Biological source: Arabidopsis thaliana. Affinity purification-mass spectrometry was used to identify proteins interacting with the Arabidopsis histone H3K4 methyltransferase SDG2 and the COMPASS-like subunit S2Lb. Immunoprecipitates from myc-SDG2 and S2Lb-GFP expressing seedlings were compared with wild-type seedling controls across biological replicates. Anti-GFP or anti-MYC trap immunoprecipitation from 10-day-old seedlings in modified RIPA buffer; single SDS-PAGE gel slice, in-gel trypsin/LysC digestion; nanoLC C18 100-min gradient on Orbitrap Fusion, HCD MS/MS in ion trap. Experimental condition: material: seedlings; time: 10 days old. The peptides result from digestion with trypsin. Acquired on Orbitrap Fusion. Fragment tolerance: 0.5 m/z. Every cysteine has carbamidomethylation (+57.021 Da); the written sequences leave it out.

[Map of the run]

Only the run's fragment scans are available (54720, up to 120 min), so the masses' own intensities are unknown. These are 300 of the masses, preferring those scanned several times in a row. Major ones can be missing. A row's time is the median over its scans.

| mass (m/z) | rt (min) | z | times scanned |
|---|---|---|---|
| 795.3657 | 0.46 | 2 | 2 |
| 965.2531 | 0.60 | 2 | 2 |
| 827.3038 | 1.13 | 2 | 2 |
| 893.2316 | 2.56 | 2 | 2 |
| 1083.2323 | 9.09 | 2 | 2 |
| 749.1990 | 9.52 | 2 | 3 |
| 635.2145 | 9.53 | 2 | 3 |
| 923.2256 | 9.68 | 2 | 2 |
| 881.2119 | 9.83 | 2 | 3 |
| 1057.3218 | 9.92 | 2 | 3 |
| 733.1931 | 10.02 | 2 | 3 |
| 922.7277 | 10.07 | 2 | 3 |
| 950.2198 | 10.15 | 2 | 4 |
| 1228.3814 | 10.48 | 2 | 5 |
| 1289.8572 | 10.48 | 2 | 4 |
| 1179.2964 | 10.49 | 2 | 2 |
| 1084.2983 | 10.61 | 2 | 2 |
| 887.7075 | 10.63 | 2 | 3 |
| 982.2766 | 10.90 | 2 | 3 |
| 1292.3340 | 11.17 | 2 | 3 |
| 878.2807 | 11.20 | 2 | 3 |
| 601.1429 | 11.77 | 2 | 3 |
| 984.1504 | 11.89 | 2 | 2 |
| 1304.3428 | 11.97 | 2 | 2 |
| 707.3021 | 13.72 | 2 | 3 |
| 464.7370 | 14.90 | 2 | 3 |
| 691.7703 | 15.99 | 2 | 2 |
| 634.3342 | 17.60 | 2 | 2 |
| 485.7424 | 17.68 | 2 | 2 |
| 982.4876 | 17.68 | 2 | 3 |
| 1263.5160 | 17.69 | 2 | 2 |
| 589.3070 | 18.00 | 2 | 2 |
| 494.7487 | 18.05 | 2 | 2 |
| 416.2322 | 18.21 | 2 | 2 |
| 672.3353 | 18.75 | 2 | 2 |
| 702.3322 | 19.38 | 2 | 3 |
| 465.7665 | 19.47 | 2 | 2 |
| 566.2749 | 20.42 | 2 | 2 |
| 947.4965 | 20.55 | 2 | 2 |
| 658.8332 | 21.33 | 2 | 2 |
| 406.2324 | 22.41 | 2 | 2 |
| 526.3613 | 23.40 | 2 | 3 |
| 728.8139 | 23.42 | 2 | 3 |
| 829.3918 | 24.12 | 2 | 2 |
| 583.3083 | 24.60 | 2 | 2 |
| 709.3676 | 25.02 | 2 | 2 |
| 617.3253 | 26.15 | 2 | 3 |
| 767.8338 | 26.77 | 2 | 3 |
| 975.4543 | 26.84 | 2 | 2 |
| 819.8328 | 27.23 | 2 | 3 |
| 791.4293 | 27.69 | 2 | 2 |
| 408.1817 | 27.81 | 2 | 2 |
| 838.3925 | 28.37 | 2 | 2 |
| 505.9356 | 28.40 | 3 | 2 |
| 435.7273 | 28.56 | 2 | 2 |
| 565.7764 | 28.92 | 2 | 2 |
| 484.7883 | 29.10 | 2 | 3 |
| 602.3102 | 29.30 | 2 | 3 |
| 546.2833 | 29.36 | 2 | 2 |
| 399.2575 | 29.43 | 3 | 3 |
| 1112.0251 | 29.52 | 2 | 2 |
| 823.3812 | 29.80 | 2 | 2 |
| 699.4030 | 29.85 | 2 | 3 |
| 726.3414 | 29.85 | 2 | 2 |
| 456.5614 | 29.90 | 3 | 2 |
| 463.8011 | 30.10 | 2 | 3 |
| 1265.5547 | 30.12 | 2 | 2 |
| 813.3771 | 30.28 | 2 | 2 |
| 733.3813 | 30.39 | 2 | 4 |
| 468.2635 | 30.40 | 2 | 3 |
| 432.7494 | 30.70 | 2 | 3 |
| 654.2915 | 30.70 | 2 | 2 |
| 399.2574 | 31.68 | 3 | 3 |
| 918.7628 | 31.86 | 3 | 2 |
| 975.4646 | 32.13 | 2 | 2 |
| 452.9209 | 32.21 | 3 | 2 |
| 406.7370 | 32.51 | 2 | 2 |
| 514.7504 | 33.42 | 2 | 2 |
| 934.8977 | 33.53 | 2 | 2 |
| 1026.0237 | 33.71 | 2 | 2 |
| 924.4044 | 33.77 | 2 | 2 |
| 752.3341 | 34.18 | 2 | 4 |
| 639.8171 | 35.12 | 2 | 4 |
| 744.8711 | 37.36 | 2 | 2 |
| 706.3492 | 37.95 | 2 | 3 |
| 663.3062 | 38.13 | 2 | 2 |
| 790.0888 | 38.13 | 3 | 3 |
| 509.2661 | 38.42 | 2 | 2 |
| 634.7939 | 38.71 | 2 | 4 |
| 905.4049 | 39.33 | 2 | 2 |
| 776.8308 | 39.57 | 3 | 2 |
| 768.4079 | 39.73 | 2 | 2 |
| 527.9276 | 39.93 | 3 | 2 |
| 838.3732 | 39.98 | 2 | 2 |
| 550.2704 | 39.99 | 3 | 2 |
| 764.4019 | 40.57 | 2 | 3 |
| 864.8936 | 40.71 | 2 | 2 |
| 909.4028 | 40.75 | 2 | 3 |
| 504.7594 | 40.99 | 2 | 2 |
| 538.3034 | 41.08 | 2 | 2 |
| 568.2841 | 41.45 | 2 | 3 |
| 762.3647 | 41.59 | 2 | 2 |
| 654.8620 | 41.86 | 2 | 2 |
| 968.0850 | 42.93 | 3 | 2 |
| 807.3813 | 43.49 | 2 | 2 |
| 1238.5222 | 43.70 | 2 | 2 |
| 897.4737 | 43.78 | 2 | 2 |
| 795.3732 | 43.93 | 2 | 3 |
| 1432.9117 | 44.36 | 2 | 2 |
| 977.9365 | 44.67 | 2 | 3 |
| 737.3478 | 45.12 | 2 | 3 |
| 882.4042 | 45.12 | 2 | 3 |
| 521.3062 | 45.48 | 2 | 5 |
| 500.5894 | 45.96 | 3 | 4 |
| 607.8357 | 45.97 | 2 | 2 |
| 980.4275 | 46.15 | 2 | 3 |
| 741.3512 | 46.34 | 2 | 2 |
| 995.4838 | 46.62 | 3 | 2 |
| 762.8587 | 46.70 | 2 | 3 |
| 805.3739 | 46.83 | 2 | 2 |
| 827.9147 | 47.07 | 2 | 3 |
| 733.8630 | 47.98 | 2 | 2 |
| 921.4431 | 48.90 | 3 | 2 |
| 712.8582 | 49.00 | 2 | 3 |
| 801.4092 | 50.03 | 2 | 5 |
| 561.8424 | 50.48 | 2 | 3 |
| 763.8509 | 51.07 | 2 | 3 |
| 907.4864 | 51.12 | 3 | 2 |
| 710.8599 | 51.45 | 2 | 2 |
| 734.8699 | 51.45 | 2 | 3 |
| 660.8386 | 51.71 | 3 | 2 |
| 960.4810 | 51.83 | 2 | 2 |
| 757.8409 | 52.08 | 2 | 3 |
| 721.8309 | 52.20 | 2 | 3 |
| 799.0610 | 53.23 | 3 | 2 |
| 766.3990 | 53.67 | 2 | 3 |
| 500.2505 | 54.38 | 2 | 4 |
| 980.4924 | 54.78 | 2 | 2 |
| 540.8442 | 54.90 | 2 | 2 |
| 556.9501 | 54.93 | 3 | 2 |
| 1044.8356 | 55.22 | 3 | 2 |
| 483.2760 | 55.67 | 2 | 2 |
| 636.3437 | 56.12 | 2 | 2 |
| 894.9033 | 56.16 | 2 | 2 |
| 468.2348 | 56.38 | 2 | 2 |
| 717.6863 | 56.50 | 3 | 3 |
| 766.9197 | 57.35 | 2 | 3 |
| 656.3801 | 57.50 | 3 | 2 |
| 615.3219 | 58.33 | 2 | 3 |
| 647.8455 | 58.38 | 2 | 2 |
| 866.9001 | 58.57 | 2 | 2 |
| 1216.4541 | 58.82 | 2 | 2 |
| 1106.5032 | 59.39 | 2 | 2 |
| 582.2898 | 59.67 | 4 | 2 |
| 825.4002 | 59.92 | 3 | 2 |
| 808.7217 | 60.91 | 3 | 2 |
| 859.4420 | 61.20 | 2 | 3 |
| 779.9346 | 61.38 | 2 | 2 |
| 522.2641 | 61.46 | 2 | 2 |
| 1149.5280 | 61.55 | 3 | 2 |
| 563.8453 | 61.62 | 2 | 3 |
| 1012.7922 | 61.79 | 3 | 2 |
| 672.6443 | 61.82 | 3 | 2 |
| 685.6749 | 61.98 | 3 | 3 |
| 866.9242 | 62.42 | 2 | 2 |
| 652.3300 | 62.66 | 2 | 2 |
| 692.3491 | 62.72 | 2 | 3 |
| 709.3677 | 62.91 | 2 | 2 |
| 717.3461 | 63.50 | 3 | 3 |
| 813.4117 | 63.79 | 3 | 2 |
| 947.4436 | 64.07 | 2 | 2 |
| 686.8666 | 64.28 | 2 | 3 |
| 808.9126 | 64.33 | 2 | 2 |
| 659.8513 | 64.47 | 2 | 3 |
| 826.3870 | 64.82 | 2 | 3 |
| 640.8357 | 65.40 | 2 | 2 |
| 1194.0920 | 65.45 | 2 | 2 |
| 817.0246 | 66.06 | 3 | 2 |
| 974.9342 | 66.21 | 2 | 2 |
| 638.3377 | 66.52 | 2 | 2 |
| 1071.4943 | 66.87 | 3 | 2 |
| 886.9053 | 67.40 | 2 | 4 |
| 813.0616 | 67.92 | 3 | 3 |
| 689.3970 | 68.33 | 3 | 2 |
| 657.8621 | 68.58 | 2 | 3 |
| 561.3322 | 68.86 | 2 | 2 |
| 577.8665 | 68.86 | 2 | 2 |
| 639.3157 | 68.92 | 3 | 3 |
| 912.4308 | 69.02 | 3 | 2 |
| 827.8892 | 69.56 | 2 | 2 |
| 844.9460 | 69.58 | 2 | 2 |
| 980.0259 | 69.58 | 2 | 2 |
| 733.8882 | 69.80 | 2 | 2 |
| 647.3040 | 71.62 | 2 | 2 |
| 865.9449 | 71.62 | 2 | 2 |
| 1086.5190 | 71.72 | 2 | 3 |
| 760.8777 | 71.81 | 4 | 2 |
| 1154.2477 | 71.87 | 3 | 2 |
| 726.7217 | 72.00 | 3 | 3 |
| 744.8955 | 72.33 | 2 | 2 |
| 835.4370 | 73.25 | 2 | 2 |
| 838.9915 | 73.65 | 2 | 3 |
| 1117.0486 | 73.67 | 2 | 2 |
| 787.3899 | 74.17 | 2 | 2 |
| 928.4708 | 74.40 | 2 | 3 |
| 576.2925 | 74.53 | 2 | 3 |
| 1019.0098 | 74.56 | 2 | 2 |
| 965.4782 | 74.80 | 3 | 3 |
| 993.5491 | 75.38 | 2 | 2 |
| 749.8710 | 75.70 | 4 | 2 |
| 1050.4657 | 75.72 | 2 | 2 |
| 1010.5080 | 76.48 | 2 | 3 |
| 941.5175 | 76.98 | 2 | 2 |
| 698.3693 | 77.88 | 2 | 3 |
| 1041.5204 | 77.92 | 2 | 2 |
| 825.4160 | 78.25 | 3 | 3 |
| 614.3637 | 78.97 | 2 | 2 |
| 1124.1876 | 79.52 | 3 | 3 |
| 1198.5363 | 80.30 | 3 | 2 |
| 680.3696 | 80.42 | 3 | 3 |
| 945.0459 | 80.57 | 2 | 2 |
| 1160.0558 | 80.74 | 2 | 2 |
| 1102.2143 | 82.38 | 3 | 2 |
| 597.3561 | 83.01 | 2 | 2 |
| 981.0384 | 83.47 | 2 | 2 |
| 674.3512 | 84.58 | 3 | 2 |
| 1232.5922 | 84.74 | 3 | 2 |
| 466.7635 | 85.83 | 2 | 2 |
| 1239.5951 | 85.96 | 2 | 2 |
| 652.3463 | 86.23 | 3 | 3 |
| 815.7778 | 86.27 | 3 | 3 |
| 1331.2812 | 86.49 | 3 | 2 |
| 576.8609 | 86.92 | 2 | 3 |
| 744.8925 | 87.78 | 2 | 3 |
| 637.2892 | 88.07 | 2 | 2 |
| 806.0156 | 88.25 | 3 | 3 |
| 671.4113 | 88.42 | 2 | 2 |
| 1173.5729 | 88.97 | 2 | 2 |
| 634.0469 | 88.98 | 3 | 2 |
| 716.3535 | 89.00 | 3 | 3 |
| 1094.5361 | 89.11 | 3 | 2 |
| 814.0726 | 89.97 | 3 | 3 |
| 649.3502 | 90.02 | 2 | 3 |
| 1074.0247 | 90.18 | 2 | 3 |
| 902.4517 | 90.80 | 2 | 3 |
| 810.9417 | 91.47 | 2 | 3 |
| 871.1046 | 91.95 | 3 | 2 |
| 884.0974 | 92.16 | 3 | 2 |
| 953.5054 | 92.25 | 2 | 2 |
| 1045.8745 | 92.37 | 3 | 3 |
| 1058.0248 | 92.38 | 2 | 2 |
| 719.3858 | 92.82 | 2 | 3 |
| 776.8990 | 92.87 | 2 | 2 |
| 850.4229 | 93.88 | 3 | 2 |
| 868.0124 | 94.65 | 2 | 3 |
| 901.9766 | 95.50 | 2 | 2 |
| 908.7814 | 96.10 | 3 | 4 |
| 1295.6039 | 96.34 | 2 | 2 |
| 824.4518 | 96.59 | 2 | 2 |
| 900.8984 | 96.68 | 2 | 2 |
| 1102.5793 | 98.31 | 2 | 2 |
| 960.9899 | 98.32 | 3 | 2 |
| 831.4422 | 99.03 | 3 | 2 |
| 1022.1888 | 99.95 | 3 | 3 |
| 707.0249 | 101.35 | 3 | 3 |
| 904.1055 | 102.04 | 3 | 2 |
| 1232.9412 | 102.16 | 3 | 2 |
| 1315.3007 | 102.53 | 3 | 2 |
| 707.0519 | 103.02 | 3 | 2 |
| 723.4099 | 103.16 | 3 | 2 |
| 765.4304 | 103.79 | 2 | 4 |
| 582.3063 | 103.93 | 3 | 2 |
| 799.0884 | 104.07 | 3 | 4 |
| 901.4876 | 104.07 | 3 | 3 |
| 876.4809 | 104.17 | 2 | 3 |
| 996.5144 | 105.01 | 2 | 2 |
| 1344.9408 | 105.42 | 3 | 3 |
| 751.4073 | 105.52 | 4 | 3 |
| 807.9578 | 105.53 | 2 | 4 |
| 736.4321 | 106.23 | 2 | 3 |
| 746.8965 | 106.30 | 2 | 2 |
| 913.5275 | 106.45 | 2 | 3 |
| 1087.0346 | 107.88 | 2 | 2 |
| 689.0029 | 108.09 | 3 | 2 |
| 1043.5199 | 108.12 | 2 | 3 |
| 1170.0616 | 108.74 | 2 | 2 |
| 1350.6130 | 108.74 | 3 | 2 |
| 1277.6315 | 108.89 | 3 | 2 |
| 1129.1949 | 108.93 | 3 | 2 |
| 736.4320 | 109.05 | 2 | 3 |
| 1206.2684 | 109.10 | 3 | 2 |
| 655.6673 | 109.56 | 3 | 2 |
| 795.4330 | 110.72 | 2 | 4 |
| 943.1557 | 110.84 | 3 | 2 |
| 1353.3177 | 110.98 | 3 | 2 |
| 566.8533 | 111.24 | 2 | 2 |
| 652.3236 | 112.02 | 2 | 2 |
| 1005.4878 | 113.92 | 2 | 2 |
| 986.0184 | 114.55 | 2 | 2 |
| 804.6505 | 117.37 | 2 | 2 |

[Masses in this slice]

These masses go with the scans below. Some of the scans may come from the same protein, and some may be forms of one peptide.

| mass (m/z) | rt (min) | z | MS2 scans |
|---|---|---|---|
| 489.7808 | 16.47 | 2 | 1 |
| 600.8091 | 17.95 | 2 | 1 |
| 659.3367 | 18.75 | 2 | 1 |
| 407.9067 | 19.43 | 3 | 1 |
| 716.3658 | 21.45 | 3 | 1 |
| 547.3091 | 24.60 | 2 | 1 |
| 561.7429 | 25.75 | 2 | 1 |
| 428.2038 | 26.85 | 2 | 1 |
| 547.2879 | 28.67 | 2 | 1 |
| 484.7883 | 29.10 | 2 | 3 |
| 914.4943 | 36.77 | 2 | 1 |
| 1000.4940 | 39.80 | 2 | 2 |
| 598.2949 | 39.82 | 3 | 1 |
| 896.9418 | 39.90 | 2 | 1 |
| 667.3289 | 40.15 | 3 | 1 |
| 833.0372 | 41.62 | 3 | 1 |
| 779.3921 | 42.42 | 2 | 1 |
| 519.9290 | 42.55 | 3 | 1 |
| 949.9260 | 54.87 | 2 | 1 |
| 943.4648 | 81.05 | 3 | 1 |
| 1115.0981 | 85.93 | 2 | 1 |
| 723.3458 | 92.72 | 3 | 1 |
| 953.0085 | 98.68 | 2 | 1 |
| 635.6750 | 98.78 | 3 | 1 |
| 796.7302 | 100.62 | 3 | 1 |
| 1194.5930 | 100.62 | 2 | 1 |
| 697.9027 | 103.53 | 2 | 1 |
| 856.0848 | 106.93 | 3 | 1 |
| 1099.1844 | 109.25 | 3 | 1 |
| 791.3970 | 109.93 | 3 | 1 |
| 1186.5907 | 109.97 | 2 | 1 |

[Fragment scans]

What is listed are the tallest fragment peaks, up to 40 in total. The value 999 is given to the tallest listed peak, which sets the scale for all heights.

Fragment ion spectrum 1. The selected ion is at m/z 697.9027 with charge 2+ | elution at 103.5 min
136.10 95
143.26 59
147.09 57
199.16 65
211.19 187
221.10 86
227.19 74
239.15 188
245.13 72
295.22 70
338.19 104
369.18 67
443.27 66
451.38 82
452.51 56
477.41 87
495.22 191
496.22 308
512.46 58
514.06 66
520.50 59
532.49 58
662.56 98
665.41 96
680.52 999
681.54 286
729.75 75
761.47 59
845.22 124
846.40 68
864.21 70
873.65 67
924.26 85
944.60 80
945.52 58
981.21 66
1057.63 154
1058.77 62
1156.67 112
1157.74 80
Best candidate: [Delta:H(2)C(2)]-LVVIVDVVDQNR
Est. probability: 85%
Lower-ranked matches: none in contention
Explained peaks:
239.15 → b2
211.19 → a2
1057.63 → y9
845.22 → y7
1156.67 → y10
338.19 → b3
665.41 → b6
221.10 → b2-H2O
451.38 → b4
944.60 → y8
1157.74 → y10 isotope
846.40 → y7 isotope
1058.77 → y9 isotope
520.50 → y9-H2O++
945.52 → y8 isotope

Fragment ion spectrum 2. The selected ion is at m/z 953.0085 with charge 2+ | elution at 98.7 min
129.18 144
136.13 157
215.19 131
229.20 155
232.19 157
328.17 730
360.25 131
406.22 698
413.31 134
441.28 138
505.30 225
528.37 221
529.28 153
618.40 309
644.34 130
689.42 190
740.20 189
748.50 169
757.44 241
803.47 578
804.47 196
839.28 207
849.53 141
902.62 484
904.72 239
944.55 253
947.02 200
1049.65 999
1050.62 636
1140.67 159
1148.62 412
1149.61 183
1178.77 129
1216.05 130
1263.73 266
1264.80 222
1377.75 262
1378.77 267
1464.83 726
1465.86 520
Best candidate: LDVLSNDVFVNALVSSGR
Est. probability: 99%
Lower-ranked matches: none in contention
Explained peaks:
1049.65 → y10
328.17 → b3
1464.83 → y14
406.22 → y4
1050.62 → y10 isotope
803.47 → y8
1465.86 → y14 isotope
902.62 → y9
1148.62 → y11
618.40 → y6
1378.77 → y13 isotope
1263.73 → y12
1377.75 → y13
757.44 → b7
505.30 → y5
1264.80 → y12 isotope
528.37 → b5
804.47 → y8 isotope
689.42 → y7
1149.61 → y11 isotope
232.19 → y2
229.20 → b2
441.28 → b4
413.31 → a4
215.19 → y2-NH3

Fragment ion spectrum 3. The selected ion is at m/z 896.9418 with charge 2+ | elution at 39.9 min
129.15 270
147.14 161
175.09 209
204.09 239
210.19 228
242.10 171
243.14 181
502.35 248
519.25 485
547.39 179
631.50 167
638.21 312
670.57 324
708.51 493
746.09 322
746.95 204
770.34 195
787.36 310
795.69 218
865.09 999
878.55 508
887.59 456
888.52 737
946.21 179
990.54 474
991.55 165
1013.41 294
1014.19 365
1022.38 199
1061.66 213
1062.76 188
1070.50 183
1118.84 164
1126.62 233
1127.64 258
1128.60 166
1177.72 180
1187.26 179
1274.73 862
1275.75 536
Best candidate: NKEM[Oxidation]PPEYAAVMIQR
Est. probability: 90%
Lower-ranked matches: none in contention
Explained peaks:
1274.73 → y11
1275.75 → y11 isotope
519.25 → b4
887.59 → precursor-H2O++
746.09 → b13++
638.21 → y11++
502.35 → b4-NH3
175.09 → y1
243.14 → b2
1177.72 → y10
547.39 → y4

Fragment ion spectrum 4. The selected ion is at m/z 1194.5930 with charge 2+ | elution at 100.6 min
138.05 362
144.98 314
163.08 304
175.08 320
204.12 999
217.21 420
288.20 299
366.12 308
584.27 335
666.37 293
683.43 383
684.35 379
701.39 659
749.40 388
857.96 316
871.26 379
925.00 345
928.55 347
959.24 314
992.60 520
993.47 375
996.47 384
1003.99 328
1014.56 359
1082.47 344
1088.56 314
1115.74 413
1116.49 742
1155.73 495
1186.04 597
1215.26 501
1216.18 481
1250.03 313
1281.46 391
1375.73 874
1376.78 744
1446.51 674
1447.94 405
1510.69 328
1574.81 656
Best candidate: SATVDNLIQAGYYGWSNLM[Oxidation]LR
Est. probability: 90%
Lower-ranked matches: none in contention
Explained peaks:
1375.73 → y11
1376.78 → y11 isotope
701.39 → b7
1574.81 → y13
992.60 → y8
1155.73 → y9
1115.74 → y19++
749.40 → y6
683.43 → b7-H2O
993.47 → y8 isotope
175.08 → y1
288.20 → y2

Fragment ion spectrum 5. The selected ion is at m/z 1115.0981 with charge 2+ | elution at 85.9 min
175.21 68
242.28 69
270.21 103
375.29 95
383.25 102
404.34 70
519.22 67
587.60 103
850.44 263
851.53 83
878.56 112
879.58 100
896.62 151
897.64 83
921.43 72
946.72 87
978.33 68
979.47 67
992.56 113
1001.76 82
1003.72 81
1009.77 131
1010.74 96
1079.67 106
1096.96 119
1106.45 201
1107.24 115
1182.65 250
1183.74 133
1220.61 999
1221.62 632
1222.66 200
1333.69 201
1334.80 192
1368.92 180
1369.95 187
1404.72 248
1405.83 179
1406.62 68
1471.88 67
Best candidate: VGLIQNSIALPTTAPFSDQTR
Est. probability: 99%
Lower-ranked matches: none in contention
Explained peaks:
1220.61 → y11
1221.62 → y11 isotope
850.44 → y7
1404.72 → y13
1333.69 → y12
1334.80 → y12 isotope
1405.83 → y13 isotope
896.62 → b9
1009.77 → b10
992.56 → b10-NH3
878.56 → b9-H2O
270.21 → b3
383.25 → b4
1010.74 → b10 isotope
851.53 → y7 isotope
897.64 → b9 isotope
921.43 → y8
404.34 → y3
242.28 → a3
175.21 → y1
519.22 → y4

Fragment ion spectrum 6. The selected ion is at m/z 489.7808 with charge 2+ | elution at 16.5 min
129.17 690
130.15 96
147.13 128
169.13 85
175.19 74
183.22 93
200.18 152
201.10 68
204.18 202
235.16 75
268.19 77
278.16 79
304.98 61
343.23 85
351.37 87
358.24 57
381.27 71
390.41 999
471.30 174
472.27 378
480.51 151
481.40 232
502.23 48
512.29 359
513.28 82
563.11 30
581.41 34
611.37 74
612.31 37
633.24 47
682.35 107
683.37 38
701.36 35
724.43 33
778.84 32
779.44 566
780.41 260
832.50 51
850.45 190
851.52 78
Best candidate: KAPAVPHMK
Est. probability: 99%
Lower-ranked matches: none in contention
Explained peaks:
390.41 → y7++
129.17 → y1-H2O
779.44 → y7
512.29 → y4
780.41 → y7 isotope
850.45 → y8
200.18 → b2
147.13 → y1
682.35 → y6
183.22 → b2-NH3
351.37 → b7++
513.28 → y4 isotope
278.16 → y2
851.52 → y8 isotope
611.37 → y5
832.50 → b8
612.31 → y5 isotope
701.36 → b7

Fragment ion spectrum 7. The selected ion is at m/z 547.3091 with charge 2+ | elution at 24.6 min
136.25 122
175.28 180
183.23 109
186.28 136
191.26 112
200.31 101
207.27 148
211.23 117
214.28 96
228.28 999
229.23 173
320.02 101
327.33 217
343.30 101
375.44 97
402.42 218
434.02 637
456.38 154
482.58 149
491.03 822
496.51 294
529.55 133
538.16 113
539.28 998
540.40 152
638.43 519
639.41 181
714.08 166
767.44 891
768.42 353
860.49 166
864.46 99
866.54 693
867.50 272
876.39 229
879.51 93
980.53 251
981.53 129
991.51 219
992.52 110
Best candidate: INVEVHNIR
Est. probability: 99%
Lower-ranked matches: none in contention
Explained peaks:
228.28 → b2
539.28 → y4
767.44 → y6
491.03 → y8++
866.54 → y7
434.02 → y7++
638.43 → y5
768.42 → y6 isotope
867.50 → y7 isotope
980.53 → y8
402.42 → y3
327.33 → b3
639.41 → y5 isotope
175.28 → y1
456.38 → b4
540.40 → y4 isotope
981.53 → y8 isotope
211.23 → b2-NH3
200.31 → a2
320.02 → y5++

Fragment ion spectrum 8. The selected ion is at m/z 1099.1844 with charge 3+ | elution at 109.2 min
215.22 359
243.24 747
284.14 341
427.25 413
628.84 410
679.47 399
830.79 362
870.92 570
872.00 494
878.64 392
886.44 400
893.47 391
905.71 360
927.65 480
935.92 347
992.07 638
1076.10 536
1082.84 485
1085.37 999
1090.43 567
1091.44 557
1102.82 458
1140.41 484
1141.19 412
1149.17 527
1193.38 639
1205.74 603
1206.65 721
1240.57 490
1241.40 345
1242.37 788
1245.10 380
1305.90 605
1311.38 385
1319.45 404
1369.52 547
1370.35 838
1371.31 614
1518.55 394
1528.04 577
Best candidate: IEDSIEQAIQWLEGNQLAEADEFEDKM[Oxidation]K
Est. probability: 90%
Lower-ranked matches: none in contention
Explained peaks:
1085.37 → y18++
1242.37 → b22++
243.24 → b2
992.07 → y17++
1205.74 → y20++
870.92 → y15++
1369.52 → y23++
1149.17 → y19++
886.44 → b8
215.22 → a2

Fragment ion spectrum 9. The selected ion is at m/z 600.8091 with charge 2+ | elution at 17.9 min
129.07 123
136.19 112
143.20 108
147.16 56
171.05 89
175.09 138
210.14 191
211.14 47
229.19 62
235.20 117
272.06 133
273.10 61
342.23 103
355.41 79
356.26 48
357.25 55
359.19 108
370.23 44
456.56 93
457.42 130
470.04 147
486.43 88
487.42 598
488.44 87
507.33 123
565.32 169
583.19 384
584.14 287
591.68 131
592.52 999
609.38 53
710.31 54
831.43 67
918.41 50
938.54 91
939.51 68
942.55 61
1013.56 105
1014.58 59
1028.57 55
Best candidate: YVNNTHLSPR
Est. probability: 99%
Lower-ranked matches: none in contention
Explained peaks:
470.04 → y8++
175.09 → y1
272.06 → y2
591.68 → precursor-H2O++
235.20 → a2
359.19 → y3 or b3-H2O
342.23 → y3-NH3
938.54 → y8
939.51 → y8 isotope
710.31 → y6
609.38 → y5

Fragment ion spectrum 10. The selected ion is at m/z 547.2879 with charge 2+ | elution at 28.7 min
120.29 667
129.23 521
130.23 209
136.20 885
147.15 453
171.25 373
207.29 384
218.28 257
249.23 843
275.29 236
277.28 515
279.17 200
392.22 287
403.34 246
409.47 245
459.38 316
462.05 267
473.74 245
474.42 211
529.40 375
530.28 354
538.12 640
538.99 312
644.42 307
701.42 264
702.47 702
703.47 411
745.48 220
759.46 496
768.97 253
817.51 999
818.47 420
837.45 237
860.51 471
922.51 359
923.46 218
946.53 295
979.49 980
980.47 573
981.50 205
Best candidate: FEDWIQKK
Est. probability: 99%
Lower-ranked matches: none in contention
Explained peaks:
817.51 → y6
249.23 → a2
702.47 → y5
538.12 → precursor-H2O++
129.23 → y1-H2O
277.28 → b2
147.15 → y1
818.47 → y6 isotope
703.47 → y5 isotope
946.53 → y7
392.22 → b3
403.34 → y3
409.47 → y6++
473.74 → y7++
275.29 → y2

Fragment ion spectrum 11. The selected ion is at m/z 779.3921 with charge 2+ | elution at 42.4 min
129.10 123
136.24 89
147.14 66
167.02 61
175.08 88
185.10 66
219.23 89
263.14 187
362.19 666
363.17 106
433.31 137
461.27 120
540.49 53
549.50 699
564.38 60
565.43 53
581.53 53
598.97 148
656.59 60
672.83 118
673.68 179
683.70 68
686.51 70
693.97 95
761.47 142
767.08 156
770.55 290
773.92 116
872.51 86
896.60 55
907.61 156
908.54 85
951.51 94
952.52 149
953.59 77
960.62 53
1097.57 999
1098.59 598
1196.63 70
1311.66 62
Best candidate: FDVVPQECVSHIK
Est. probability: 90%
Lower-ranked matches: none in contention
Explained peaks:
1097.57 → y9
549.50 → y9++
362.19 → b3
1098.59 → y9 isotope
770.55 → precursor-H2O++
263.14 → b2
598.97 → y10++
433.31 → a4
129.10 → y1-H2O
461.27 → b4
363.17 → b3 isotope
872.51 → y7
1196.63 → y10
686.51 → b6
147.14 → y1

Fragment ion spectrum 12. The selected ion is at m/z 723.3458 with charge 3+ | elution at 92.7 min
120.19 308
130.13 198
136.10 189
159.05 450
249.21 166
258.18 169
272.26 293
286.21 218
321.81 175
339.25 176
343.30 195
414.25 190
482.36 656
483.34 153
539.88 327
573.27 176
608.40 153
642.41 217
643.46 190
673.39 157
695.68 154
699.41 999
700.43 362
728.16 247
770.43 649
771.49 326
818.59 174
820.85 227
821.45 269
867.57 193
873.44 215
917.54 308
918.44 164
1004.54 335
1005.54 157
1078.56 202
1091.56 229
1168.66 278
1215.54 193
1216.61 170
Best candidate: VWGVMGDQW[Oxidation]SSFAGCPLPR at M+2
Est. probability: 70%
Lower-ranked matches: VWGVM[Oxidation]GDQWSSFAGCPLPR at M+2, 15%
The doubt is over which residue is modified.
Explained peaks (top candidate):
699.41 → y6
482.36 → y4
770.43 → y7
159.05 → immonium W
700.43 → y6 isotope
1004.54 → y9
771.49 → y7 isotope
917.54 → y8
120.19 → immonium F
272.26 → y2
1091.56 → y10
286.21 → b2
642.41 → y5
873.44 → b8
343.30 → b3
414.25 → a4
573.27 → b5
321.81 → y5++
258.18 → a2
918.44 → y8 isotope
1005.54 → y9 isotope
483.34 → y4 isotope

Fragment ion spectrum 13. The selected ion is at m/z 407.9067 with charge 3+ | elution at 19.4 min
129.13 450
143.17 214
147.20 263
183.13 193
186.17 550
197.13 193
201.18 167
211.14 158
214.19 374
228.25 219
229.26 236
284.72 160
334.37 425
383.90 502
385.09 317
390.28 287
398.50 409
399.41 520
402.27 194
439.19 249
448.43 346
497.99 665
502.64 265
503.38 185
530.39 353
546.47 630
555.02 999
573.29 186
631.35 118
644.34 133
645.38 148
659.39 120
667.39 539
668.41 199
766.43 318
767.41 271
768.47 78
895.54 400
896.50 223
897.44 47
Compared with scan 7, this peptide measures about 128.09 Da heavier. The peaks in common include that scan's b2. Moved by the same mass, divided by the ion's charge: scan 7's y3 to 530.39 (y4 here), y4 to 667.39 (y5 here), y5 to 766.43 (y6 here), y5++ to 383.90 (y6++ here), y6 to 895.54 (y7 here).
Best candidate: INVEVHNIRK
Est. probability: 99%
Lower-ranked matches: none in contention
Explained peaks:
555.02 → y9++
497.99 → y8++
667.39 → y5
383.90 → y6++
129.13 → y1-H2O
334.37 → y5++
895.54 → y7
530.39 → y4
448.43 → y7++
766.43 → y6
147.20 → y1
439.19 → b4-NH3 or y7-H2O++
896.50 → y7 isotope
228.25 → b2
668.41 → y5 isotope
402.27 → precursor-H2O+++
211.14 → b2-NH3

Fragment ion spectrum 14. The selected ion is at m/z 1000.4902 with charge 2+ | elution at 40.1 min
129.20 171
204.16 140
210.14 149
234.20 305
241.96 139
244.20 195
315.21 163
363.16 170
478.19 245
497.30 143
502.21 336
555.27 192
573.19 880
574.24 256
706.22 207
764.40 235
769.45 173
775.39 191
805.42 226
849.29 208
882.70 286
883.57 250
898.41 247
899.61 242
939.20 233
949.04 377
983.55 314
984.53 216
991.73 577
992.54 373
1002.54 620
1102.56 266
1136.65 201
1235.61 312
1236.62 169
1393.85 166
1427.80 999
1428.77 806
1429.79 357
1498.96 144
Best candidate: KDEEAPVETPVVVEDESK
Est. probability: 99%
Lower-ranked matches: none in contention
Explained peaks:
1427.80 → y13
573.19 → b5
1428.77 → y13 isotope
991.73 → precursor-H2O++
502.21 → b4
234.20 → y2
1102.56 → y10
574.24 → b5 isotope
898.41 → b8
478.19 → y4
805.42 → y7
706.22 → y6
244.20 → b2
555.27 → b5-H2O
769.45 → b7
363.16 → y3
1393.85 → b13

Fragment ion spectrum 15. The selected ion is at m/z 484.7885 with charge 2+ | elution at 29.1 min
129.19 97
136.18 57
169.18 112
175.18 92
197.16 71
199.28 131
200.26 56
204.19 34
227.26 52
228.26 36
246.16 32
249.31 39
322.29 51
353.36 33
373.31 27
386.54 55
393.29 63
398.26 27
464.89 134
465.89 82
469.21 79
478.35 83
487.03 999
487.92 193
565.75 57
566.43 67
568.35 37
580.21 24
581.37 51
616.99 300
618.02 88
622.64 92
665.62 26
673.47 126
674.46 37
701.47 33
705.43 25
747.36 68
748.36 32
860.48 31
Best candidate: none found

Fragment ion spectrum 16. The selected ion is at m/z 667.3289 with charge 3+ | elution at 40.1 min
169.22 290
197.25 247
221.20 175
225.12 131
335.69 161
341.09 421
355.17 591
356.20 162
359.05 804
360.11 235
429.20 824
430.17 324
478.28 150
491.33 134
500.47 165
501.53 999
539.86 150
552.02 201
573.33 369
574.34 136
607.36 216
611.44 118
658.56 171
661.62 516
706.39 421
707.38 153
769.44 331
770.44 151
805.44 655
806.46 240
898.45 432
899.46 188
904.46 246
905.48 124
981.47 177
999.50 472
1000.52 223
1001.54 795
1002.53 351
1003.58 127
The same neutral mass as scan 14, in a different charge state and at about the same time. Shared peaks include that scan's b5, b7, b8, y4, y6 and y7.
Best candidate: KDEEAPVETPVVVEDESK
Est. probability: 99%
Lower-ranked matches: none in contention
Explained peaks:
501.53 → y9++
1001.54 → y9
805.44 → y7
355.17 → b3-H2O
661.62 → precursor-H2O+++
999.50 → b9
898.45 → b8
706.39 → y6
573.33 → b5
1002.53 → y9 isotope
769.44 → b7
904.46 → y8
806.46 → y7 isotope
1000.52 → b9 isotope
607.36 → y5
552.02 → y10++
899.46 → b8 isotope
981.47 → b9-H2O
500.47 → b9++
335.69 → b6++
707.38 → y6 isotope
770.44 → b7 isotope
539.86 → b10-H2O++
478.28 → y4
574.34 → b5 isotope
491.33 → b9-H2O++
905.48 → y8 isotope

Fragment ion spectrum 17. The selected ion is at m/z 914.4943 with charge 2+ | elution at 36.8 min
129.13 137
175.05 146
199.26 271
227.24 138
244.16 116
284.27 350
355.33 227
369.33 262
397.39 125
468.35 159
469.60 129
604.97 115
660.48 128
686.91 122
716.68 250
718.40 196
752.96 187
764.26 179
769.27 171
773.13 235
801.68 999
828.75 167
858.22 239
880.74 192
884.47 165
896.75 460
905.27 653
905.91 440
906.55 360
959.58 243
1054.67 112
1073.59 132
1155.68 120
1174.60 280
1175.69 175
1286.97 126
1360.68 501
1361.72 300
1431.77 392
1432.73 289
Best candidate: LIGLAGETNIQGEEQKK
Est. probability: 99%
Lower-ranked matches: none in contention
Explained peaks:
801.68 → y15++
905.27 → precursor-H2O++
1360.68 → y12
1431.77 → y13
284.27 → b3
1361.72 → y12 isotope
1432.73 → y13 isotope
1174.60 → y10
199.26 → a2
369.33 → a4
716.68 → y13++
959.58 → y8
858.22 → y16++
773.13 → y14++
718.40 → y6
1175.69 → y10 isotope
468.35 → b5
227.24 → b2
129.13 → y1-H2O
1073.59 → y9
397.39 → b4

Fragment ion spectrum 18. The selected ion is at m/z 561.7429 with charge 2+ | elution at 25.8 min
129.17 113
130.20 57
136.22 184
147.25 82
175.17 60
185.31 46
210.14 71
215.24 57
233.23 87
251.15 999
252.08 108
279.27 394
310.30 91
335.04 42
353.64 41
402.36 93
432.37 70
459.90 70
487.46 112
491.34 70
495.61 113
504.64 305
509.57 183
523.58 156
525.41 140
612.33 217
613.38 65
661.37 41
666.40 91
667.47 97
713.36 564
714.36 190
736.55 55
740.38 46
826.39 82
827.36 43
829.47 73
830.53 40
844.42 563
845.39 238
Best candidate: DYMTSSQYK
Est. probability: 99%
Lower-ranked matches: none in contention
Explained peaks:
251.15 → a2
713.36 → y6
844.42 → y7
279.27 → b2
504.64 → y8++
845.39 → y7 isotope
612.33 → y5
714.36 → y6 isotope
136.22 → immonium Y
525.41 → y4
129.17 → y1-H2O
667.47 → b6-H2O
310.30 → y2
147.25 → y1
826.39 → y7-H2O
613.38 → y5 isotope
827.36 → y7-H2O isotope

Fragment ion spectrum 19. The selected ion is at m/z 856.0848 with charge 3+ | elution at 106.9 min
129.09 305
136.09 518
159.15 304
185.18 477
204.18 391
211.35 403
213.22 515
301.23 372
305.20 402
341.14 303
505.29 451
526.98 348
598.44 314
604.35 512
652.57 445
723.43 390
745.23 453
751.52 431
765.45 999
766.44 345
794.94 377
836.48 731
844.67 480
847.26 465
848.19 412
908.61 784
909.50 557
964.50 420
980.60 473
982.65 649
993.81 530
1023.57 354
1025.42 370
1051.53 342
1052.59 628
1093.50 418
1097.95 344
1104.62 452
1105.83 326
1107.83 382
Best candidate: VLYEVFPMSFLM[Oxidation]EQAGGQAFTGK
Est. probability: 55%
Lower-ranked matches: VLYEVFPM[Oxidation]SFLMEQAGGQAFTGK, 40%
The doubt is over which residue is modified.
Explained peaks (top candidate):
765.45 → y8
908.61 → y17++
836.48 → y9
136.09 → immonium Y
213.22 → b2
604.35 → b5
185.18 → a2
505.29 → b4
964.50 → y10
1093.50 → y11
305.20 → y3
204.18 → y2
766.44 → y8 isotope
129.09 → y1-H2O

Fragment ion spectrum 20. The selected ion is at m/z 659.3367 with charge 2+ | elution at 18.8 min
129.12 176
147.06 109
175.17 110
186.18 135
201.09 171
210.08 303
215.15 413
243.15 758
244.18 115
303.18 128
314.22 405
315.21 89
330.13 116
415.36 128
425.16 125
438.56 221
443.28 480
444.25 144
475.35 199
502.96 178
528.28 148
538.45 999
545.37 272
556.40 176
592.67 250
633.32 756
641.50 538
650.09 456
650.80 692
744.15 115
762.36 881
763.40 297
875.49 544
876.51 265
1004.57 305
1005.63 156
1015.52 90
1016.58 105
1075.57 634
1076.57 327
Best candidate: LEAEIEGSGERK
Est. probability: 99%
Lower-ranked matches: none in contention
Explained peaks:
538.45 → y10++
762.36 → y7
243.15 → b2
633.32 → y6
1075.57 → y10
875.49 → y8
443.28 → b4
650.09 → precursor-H2O++
215.15 → a2
314.22 → b3
1076.57 → y10 isotope
1004.57 → y9
763.40 → y7 isotope
876.51 → y8 isotope
438.56 → y8++
502.96 → y9++
556.40 → b5
129.12 → y1-H2O
1005.63 → y9 isotope
528.28 → a5
444.25 → b4 isotope
303.18 → y2
425.16 → b4-H2O
147.06 → y1
1015.52 → b10

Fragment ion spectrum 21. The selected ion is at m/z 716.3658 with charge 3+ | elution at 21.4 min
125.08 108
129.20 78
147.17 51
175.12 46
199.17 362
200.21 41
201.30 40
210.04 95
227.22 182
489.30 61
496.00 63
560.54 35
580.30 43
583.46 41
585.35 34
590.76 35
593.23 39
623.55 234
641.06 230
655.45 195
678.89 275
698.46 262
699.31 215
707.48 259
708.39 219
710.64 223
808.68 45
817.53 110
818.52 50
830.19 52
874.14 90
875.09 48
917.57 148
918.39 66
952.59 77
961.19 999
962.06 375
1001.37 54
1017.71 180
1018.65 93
Best candidate: ILSSIEQKEESKGNDENVK
Est. probability: 99%
Lower-ranked matches: none in contention
Explained peaks:
961.19 → y17++
199.17 → a2
678.89 → y18+++
641.06 → y17+++
710.64 → precursor-H2O+++
227.22 → b2
1017.71 → y18++
917.57 → y16++
817.53 → y14++
874.14 → y15++
129.20 → y1-H2O
496.00 → y9++
489.30 → y4
1001.37 → b18++
830.19 → b15++
147.17 → y1
560.54 → y10++

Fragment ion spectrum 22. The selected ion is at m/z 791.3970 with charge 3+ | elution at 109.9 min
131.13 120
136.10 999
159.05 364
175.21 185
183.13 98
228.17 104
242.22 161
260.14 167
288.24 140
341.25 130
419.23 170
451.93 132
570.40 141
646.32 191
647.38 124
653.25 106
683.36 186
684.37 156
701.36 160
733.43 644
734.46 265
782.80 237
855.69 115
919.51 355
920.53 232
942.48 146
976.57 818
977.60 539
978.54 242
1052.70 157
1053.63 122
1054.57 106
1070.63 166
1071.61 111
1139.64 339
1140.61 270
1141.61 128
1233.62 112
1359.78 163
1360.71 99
Relative to scan 4, the neutral mass is about 16.00 Da lighter. Shared peaks include that scan's b7, y1 and y2. Moved by the same mass: scan 4's y6 to 733.43, y8 to 976.57, y9 to 1139.64, y11 to 1359.78.
Best candidate: SATVDNLIQAGYYGWSNLMLR
Est. probability: 99%
Lower-ranked matches: none in contention
Explained peaks:
136.10 → immonium Y
976.57 → y8
733.43 → y6
919.51 → y7
1139.64 → y9
1140.61 → y9 isotope
734.46 → y6 isotope
920.53 → y7 isotope
646.32 → y5
683.36 → b7-H2O
175.21 → y1
419.23 → y3
260.14 → b3
1070.63 → b11
1359.78 → y11
242.22 → b3-H2O
701.36 → b7
942.48 → b9
570.40 → y9++ or b6-H2O
288.24 → y2
341.25 → b4-H2O
131.13 → a2
1233.62 → b12
1071.61 → b11 isotope
1360.71 → y11 isotope

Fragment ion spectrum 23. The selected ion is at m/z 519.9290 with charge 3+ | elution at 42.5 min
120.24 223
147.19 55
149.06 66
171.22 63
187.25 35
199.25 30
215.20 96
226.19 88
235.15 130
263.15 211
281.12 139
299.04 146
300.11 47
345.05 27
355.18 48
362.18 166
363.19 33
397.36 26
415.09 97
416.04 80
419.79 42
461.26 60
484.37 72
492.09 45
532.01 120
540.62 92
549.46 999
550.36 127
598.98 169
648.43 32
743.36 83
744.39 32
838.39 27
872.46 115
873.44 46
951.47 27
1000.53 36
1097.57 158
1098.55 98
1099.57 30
Same neutral mass as scan 11, at another charge and at about the same time. The peaks in common include that scan's b2, b3, b4, y1, y7, y9, y9++ and y10++.
Best candidate: FDVVPQECVSHIK
Est. probability: 99%
Lower-ranked matches: none in contention
Explained peaks:
549.46 → y9++
263.15 → b2
598.98 → y10++
362.18 → b3
1097.57 → y9
235.15 → a2
872.46 → y7
1098.55 → y9 isotope
743.36 → y6
484.37 → y4
461.26 → b4
147.19 → y1
873.44 → y7 isotope
1000.53 → y8
648.43 → y11++
744.39 → y6 isotope
199.25 → y3++
397.36 → y3

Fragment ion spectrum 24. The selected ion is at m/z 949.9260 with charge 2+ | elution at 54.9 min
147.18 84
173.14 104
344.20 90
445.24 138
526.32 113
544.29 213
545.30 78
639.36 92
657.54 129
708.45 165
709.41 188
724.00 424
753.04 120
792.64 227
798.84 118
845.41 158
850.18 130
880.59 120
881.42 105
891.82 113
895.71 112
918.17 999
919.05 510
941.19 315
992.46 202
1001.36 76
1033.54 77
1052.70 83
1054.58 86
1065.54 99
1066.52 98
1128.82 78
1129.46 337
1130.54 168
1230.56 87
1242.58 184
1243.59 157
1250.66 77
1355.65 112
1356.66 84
Best candidate: TVDEVILHFGSM[Oxidation]CCSK
Est. probability: 99%
Lower-ranked matches: none in contention
Explained peaks:
1129.46 → y9
941.19 → precursor-H2O++
792.64 → y13++
544.29 → b5
992.46 → y8
1242.58 → y10
1130.54 → y9 isotope
845.41 → y7
1243.59 → y10 isotope
445.24 → b4
850.18 → y14++
657.54 → b6
526.32 → b5-H2O
1355.65 → y11
173.14 → a2
639.36 → b6-H2O
1054.58 → b9
147.18 → y1
1356.66 → y11 isotope
545.30 → b5 isotope

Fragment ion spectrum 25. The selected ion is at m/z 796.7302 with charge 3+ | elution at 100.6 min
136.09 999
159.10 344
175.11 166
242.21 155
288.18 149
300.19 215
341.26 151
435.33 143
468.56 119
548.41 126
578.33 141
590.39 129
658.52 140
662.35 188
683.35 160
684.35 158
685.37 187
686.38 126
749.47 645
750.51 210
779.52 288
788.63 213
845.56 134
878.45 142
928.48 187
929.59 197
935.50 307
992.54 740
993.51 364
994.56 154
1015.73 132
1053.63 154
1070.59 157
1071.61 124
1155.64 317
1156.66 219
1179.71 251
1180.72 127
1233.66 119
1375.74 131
The same neutral mass as scan 4, in a different charge state and at about the same time. Shared peaks include that scan's y1, y2, y6, y8, y9 and y11.
Best candidate: SATVDNLIQAGYYGWSNLM[Oxidation]LR
Est. probability: 99%
Lower-ranked matches: none in contention
Explained peaks:
136.09 → immonium Y
992.54 → y8
749.47 → y6
993.51 → y8 isotope
1155.64 → y9
935.50 → y7
1156.66 → y9 isotope
750.51 → y6 isotope
662.35 → y5
175.11 → y1
683.35 → b7-H2O
1070.59 → b11
242.21 → b3-H2O
341.26 → b4-H2O
288.18 → y2
435.33 → y3
578.33 → y9++
1015.73 → y17++
1375.74 → y11
548.41 → y4
1071.61 → b11 isotope
468.56 → y7++
1233.66 → b12

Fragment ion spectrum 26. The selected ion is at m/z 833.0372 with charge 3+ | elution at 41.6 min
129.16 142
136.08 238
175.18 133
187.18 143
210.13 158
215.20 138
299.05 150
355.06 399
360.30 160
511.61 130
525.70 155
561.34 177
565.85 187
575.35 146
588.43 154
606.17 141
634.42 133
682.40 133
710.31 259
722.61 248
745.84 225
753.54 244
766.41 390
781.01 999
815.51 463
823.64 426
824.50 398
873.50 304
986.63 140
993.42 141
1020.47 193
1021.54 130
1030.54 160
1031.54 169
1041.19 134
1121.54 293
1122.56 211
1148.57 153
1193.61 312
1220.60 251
Best candidate: EYRDTTLNGAVEQM[Oxidation]YTEM[Oxidation]ASR
Est. probability: 99%
Lower-ranked matches: none in contention
Explained peaks:
766.41 → b6
873.50 → y7
1121.54 → b10
710.31 → y6
1220.60 → b11
136.08 → immonium Y
1122.56 → b10 isotope
1020.47 → y8
561.34 → b10++
525.70 → b9++
1148.57 → y9
993.42 → b8
175.18 → y1
1021.54 → y8 isotope

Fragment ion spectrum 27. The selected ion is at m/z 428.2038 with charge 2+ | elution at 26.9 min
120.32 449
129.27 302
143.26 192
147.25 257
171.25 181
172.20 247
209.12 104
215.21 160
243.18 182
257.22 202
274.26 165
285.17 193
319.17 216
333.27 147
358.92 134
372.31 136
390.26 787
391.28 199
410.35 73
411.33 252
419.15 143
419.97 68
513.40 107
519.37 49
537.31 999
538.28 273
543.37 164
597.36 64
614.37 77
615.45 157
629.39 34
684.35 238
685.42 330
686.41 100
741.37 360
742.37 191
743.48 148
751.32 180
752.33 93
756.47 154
Best candidate: NGFFGGEK
Est. probability: 99%
Lower-ranked matches: none in contention
Explained peaks:
537.31 → y5
390.26 → y4
120.32 → immonium F
741.37 → y7
129.27 → y1-H2O
538.28 → y5 isotope
147.25 → y1
172.20 → b2
684.35 → y6
319.17 → b3
391.28 → y4 isotope
742.37 → y7 isotope
333.27 → y3
419.15 → precursor-H2O++
519.37 → y5-H2O

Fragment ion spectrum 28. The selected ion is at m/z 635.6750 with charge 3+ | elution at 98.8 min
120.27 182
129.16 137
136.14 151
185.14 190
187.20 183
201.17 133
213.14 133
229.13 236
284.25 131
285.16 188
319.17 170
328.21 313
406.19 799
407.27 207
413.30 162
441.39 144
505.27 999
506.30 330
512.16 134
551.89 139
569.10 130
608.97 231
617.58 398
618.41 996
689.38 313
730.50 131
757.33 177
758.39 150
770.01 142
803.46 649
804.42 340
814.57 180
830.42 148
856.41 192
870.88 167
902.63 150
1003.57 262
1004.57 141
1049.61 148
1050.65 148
The same neutral mass as scan 2, at another charge and at about the same time. Recurring here: scan 2's b7, y4, y5, y6, y7, y8, y9 and y10.
Best candidate: LDVLSNDVFVNALVSSGR
Est. probability: 99%
Lower-ranked matches: none in contention
Explained peaks:
505.27 → y5
618.41 → y6
406.19 → y4
803.46 → y8
804.42 → y8 isotope
506.30 → y5 isotope
689.38 → y7
328.21 → b3
1003.57 → b9
229.13 → b2
608.97 → b11++
407.27 → y4 isotope
856.41 → b8
757.33 → b7
319.17 → y3
413.30 → a4
902.63 → y9
1049.61 → y10
441.39 → b4
1004.57 → b9 isotope
551.89 → b10++
201.17 → a2

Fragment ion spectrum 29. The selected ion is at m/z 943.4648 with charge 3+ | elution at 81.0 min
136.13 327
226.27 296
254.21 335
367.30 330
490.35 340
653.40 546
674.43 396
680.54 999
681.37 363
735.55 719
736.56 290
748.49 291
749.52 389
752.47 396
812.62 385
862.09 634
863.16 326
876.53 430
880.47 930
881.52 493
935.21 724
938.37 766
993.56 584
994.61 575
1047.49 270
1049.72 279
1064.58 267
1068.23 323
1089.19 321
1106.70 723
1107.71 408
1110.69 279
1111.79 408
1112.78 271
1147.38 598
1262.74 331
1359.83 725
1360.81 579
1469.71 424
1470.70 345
Best candidate: [Acetyl]-KEQVFSTYSDNQPGVLIQVYEGER
Est. probability: 75%
Lower-ranked matches: none in contention
Explained peaks:
680.54 → y12++
880.47 → y7
1359.83 → y12
1106.70 → y9
735.55 → b12++
862.09 → b15++
993.56 → y8
1360.81 → y12 isotope
653.40 → y5
881.52 → y7 isotope
1469.71 → b12
1107.71 → y9 isotope
674.43 → b5
752.47 → y6
812.62 → b14++
1470.70 → b12 isotope
490.35 → y4
1262.74 → y11
136.13 → immonium Y

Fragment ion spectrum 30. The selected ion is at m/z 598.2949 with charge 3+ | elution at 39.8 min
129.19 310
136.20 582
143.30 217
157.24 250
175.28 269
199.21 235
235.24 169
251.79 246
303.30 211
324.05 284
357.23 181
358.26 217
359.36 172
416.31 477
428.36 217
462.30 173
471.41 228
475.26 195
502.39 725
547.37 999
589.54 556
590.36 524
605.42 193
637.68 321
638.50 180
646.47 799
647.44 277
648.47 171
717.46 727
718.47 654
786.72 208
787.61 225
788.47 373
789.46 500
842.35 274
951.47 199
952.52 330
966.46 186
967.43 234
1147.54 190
Best candidate: NKEM[Oxidation]PPEYAAVMIQR
Est. probability: 99%
Lower-ranked matches: none in contention
Explained peaks:
547.37 → y4
646.47 → y5
717.46 → y6
136.20 → immonium Y
589.54 → y10++
416.31 → y3
788.47 → y7
637.68 → y11++
647.44 → y5 isotope
842.35 → b7
175.28 → y1
157.24 → y1-H2O
303.30 → y2
951.47 → y8
1147.54 → b10
357.23 → b6++

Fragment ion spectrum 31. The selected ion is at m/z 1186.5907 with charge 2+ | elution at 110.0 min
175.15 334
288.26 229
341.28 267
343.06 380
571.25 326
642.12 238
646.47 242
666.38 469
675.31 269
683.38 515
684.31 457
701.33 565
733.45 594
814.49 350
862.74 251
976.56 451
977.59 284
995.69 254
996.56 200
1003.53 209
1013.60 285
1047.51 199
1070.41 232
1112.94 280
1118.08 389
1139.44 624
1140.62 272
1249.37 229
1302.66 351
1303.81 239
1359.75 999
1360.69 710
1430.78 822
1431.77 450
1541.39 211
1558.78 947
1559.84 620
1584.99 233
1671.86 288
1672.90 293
The same neutral mass as scan 22, in a different charge state and at about the same time. Recurring here: that scan's b7, y1, y2, y5, y6, y8, y9 and y11.
Best candidate: SATVDNLIQAGYYGWSNLMLR
Est. probability: 99%
Lower-ranked matches: none in contention
Explained peaks:
1359.75 → y11
1558.78 → y13
1430.78 → y12
1360.69 → y11 isotope
1139.44 → y9
1559.84 → y13 isotope
733.45 → y6
701.33 → b7
683.38 → b7-H2O
976.56 → y8
1431.77 → y12 isotope
1302.66 → y10
814.49 → b8
175.15 → y1
571.25 → b6-NH3
1672.90 → y14 isotope
1671.86 → y14
1013.60 → b10
977.59 → y8 isotope
1140.62 → y9 isotope
341.28 → b4-H2O
995.69 → b10-H2O
646.47 → y5
1303.81 → y10 isotope
288.26 → y2

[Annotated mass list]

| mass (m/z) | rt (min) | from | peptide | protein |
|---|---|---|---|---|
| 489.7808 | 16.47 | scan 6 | KAPAVPHMK | hypothetical protein (A0A178WEF3) |
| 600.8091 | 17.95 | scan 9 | YVNNTHLSPR | MJC20.7 |
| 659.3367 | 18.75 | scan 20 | LEAEIEGSGERK | BAG7 |
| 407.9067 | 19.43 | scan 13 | INVEVHNIRK | hypothetical protein (A0A178WEF3) |
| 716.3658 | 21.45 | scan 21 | ILSSIEQKEESKGNDENVK | GRF10 |
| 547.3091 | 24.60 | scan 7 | INVEVHNIR | hypothetical protein (A0A178WEF3) |
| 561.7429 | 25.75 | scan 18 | DYMTSSQYK | hypothetical protein (A0A178WEF3) |
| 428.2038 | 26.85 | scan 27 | NGFFGGEK | hypothetical protein (A0A178WEF3) |
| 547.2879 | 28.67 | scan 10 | FEDWIQKK | hypothetical protein (A0A178WEF3) |
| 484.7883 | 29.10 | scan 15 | unknown | - |
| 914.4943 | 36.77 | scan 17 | LIGLAGETNIQGEEQKK | CYFBP |
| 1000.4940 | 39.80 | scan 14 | KDEEAPVETPVVVEDESK | CCaP1 |
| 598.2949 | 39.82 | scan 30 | NKEM[Oxidation]PPEYAAVMIQR | BAG7 |
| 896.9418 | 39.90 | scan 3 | NKEM[Oxidation]PPEYAAVMIQR | BAG7 |
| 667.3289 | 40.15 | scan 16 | KDEEAPVETPVVVEDESK | CCaP1 |
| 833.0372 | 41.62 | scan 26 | EYRDTTLNGAVEQM[Oxidation]YTEM[Oxidation]ASR | Urease accessory protein G (A0A7G2EHD2) (or a close relative) |
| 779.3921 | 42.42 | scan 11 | FDVVPQECVSHIK | hypothetical protein (A0A178WEF3) |
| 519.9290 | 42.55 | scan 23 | FDVVPQECVSHIK | hypothetical protein (A0A178WEF3) |
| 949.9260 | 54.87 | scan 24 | TVDEVILHFGSM[Oxidation]CCSK | hypothetical protein (A0A178WEF3) |
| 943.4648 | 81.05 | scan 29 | [Acetyl]-KEQVFSTYSDNQPGVLIQVYEGER (uncertain) | HSP70-1 (or a close relative), if the peptide is right |
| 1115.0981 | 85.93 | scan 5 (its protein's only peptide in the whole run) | VGLIQNSIALPTTAPFSDQTR | PYD3 (rests on one peptide) |
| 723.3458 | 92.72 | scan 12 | VWGVMGDQW[Oxidation]SSFAGCPLPR at M+2 (site uncertain) | hypothetical protein (A0A178WEF3) |
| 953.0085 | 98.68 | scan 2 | LDVLSNDVFVNALVSSGR | CYFBP |
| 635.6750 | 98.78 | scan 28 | LDVLSNDVFVNALVSSGR | CYFBP |
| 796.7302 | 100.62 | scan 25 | SATVDNLIQAGYYGWSNLM[Oxidation]LR | hypothetical protein (A0A178WEF3) |
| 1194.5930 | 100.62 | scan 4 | SATVDNLIQAGYYGWSNLM[Oxidation]LR | hypothetical protein (A0A178WEF3) |
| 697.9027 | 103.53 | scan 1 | [Delta:H(2)C(2)]-LVVIVDVVDQNR | RPL14B (or a close relative) |
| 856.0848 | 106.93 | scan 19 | VLYEVFPMSFLM[Oxidation]EQAGGQAFTGK (site uncertain) | CYFBP |
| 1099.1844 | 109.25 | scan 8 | IEDSIEQAIQWLEGNQLAEADEFEDKM[Oxidation]K | HSP70-1 |
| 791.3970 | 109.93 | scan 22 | SATVDNLIQAGYYGWSNLMLR | hypothetical protein (A0A178WEF3) |
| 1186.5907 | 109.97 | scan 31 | SATVDNLIQAGYYGWSNLMLR | hypothetical protein (A0A178WEF3) |

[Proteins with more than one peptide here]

- Scans 2, 17, 19 and 28: 3 peptides of Fructose-1,6-bisphosphatase, cytosolic (CYFBP, Q9MA79). These scans cover residues 59-93 and 280-302 of its 341 residues.
- Scans 3, 20 and 30: 2 peptides of BAG family molecular chaperone regulator 7 (BAG7, Q9LVA0). These scans cover residues 145-156 and 298-312 of its 446 residues.
- Scans 4, 6, 7, 10, 11, 12, 13, 18, 22, 23, 24, 25, 27 and 31: 10 peptides of hypothetical protein (AXX17_At1g03340, A0A178WEF3). These scans cover residues 60-91, 97-112, 139-146, 152-168, 193-213 and 240-258 of its 271 residues.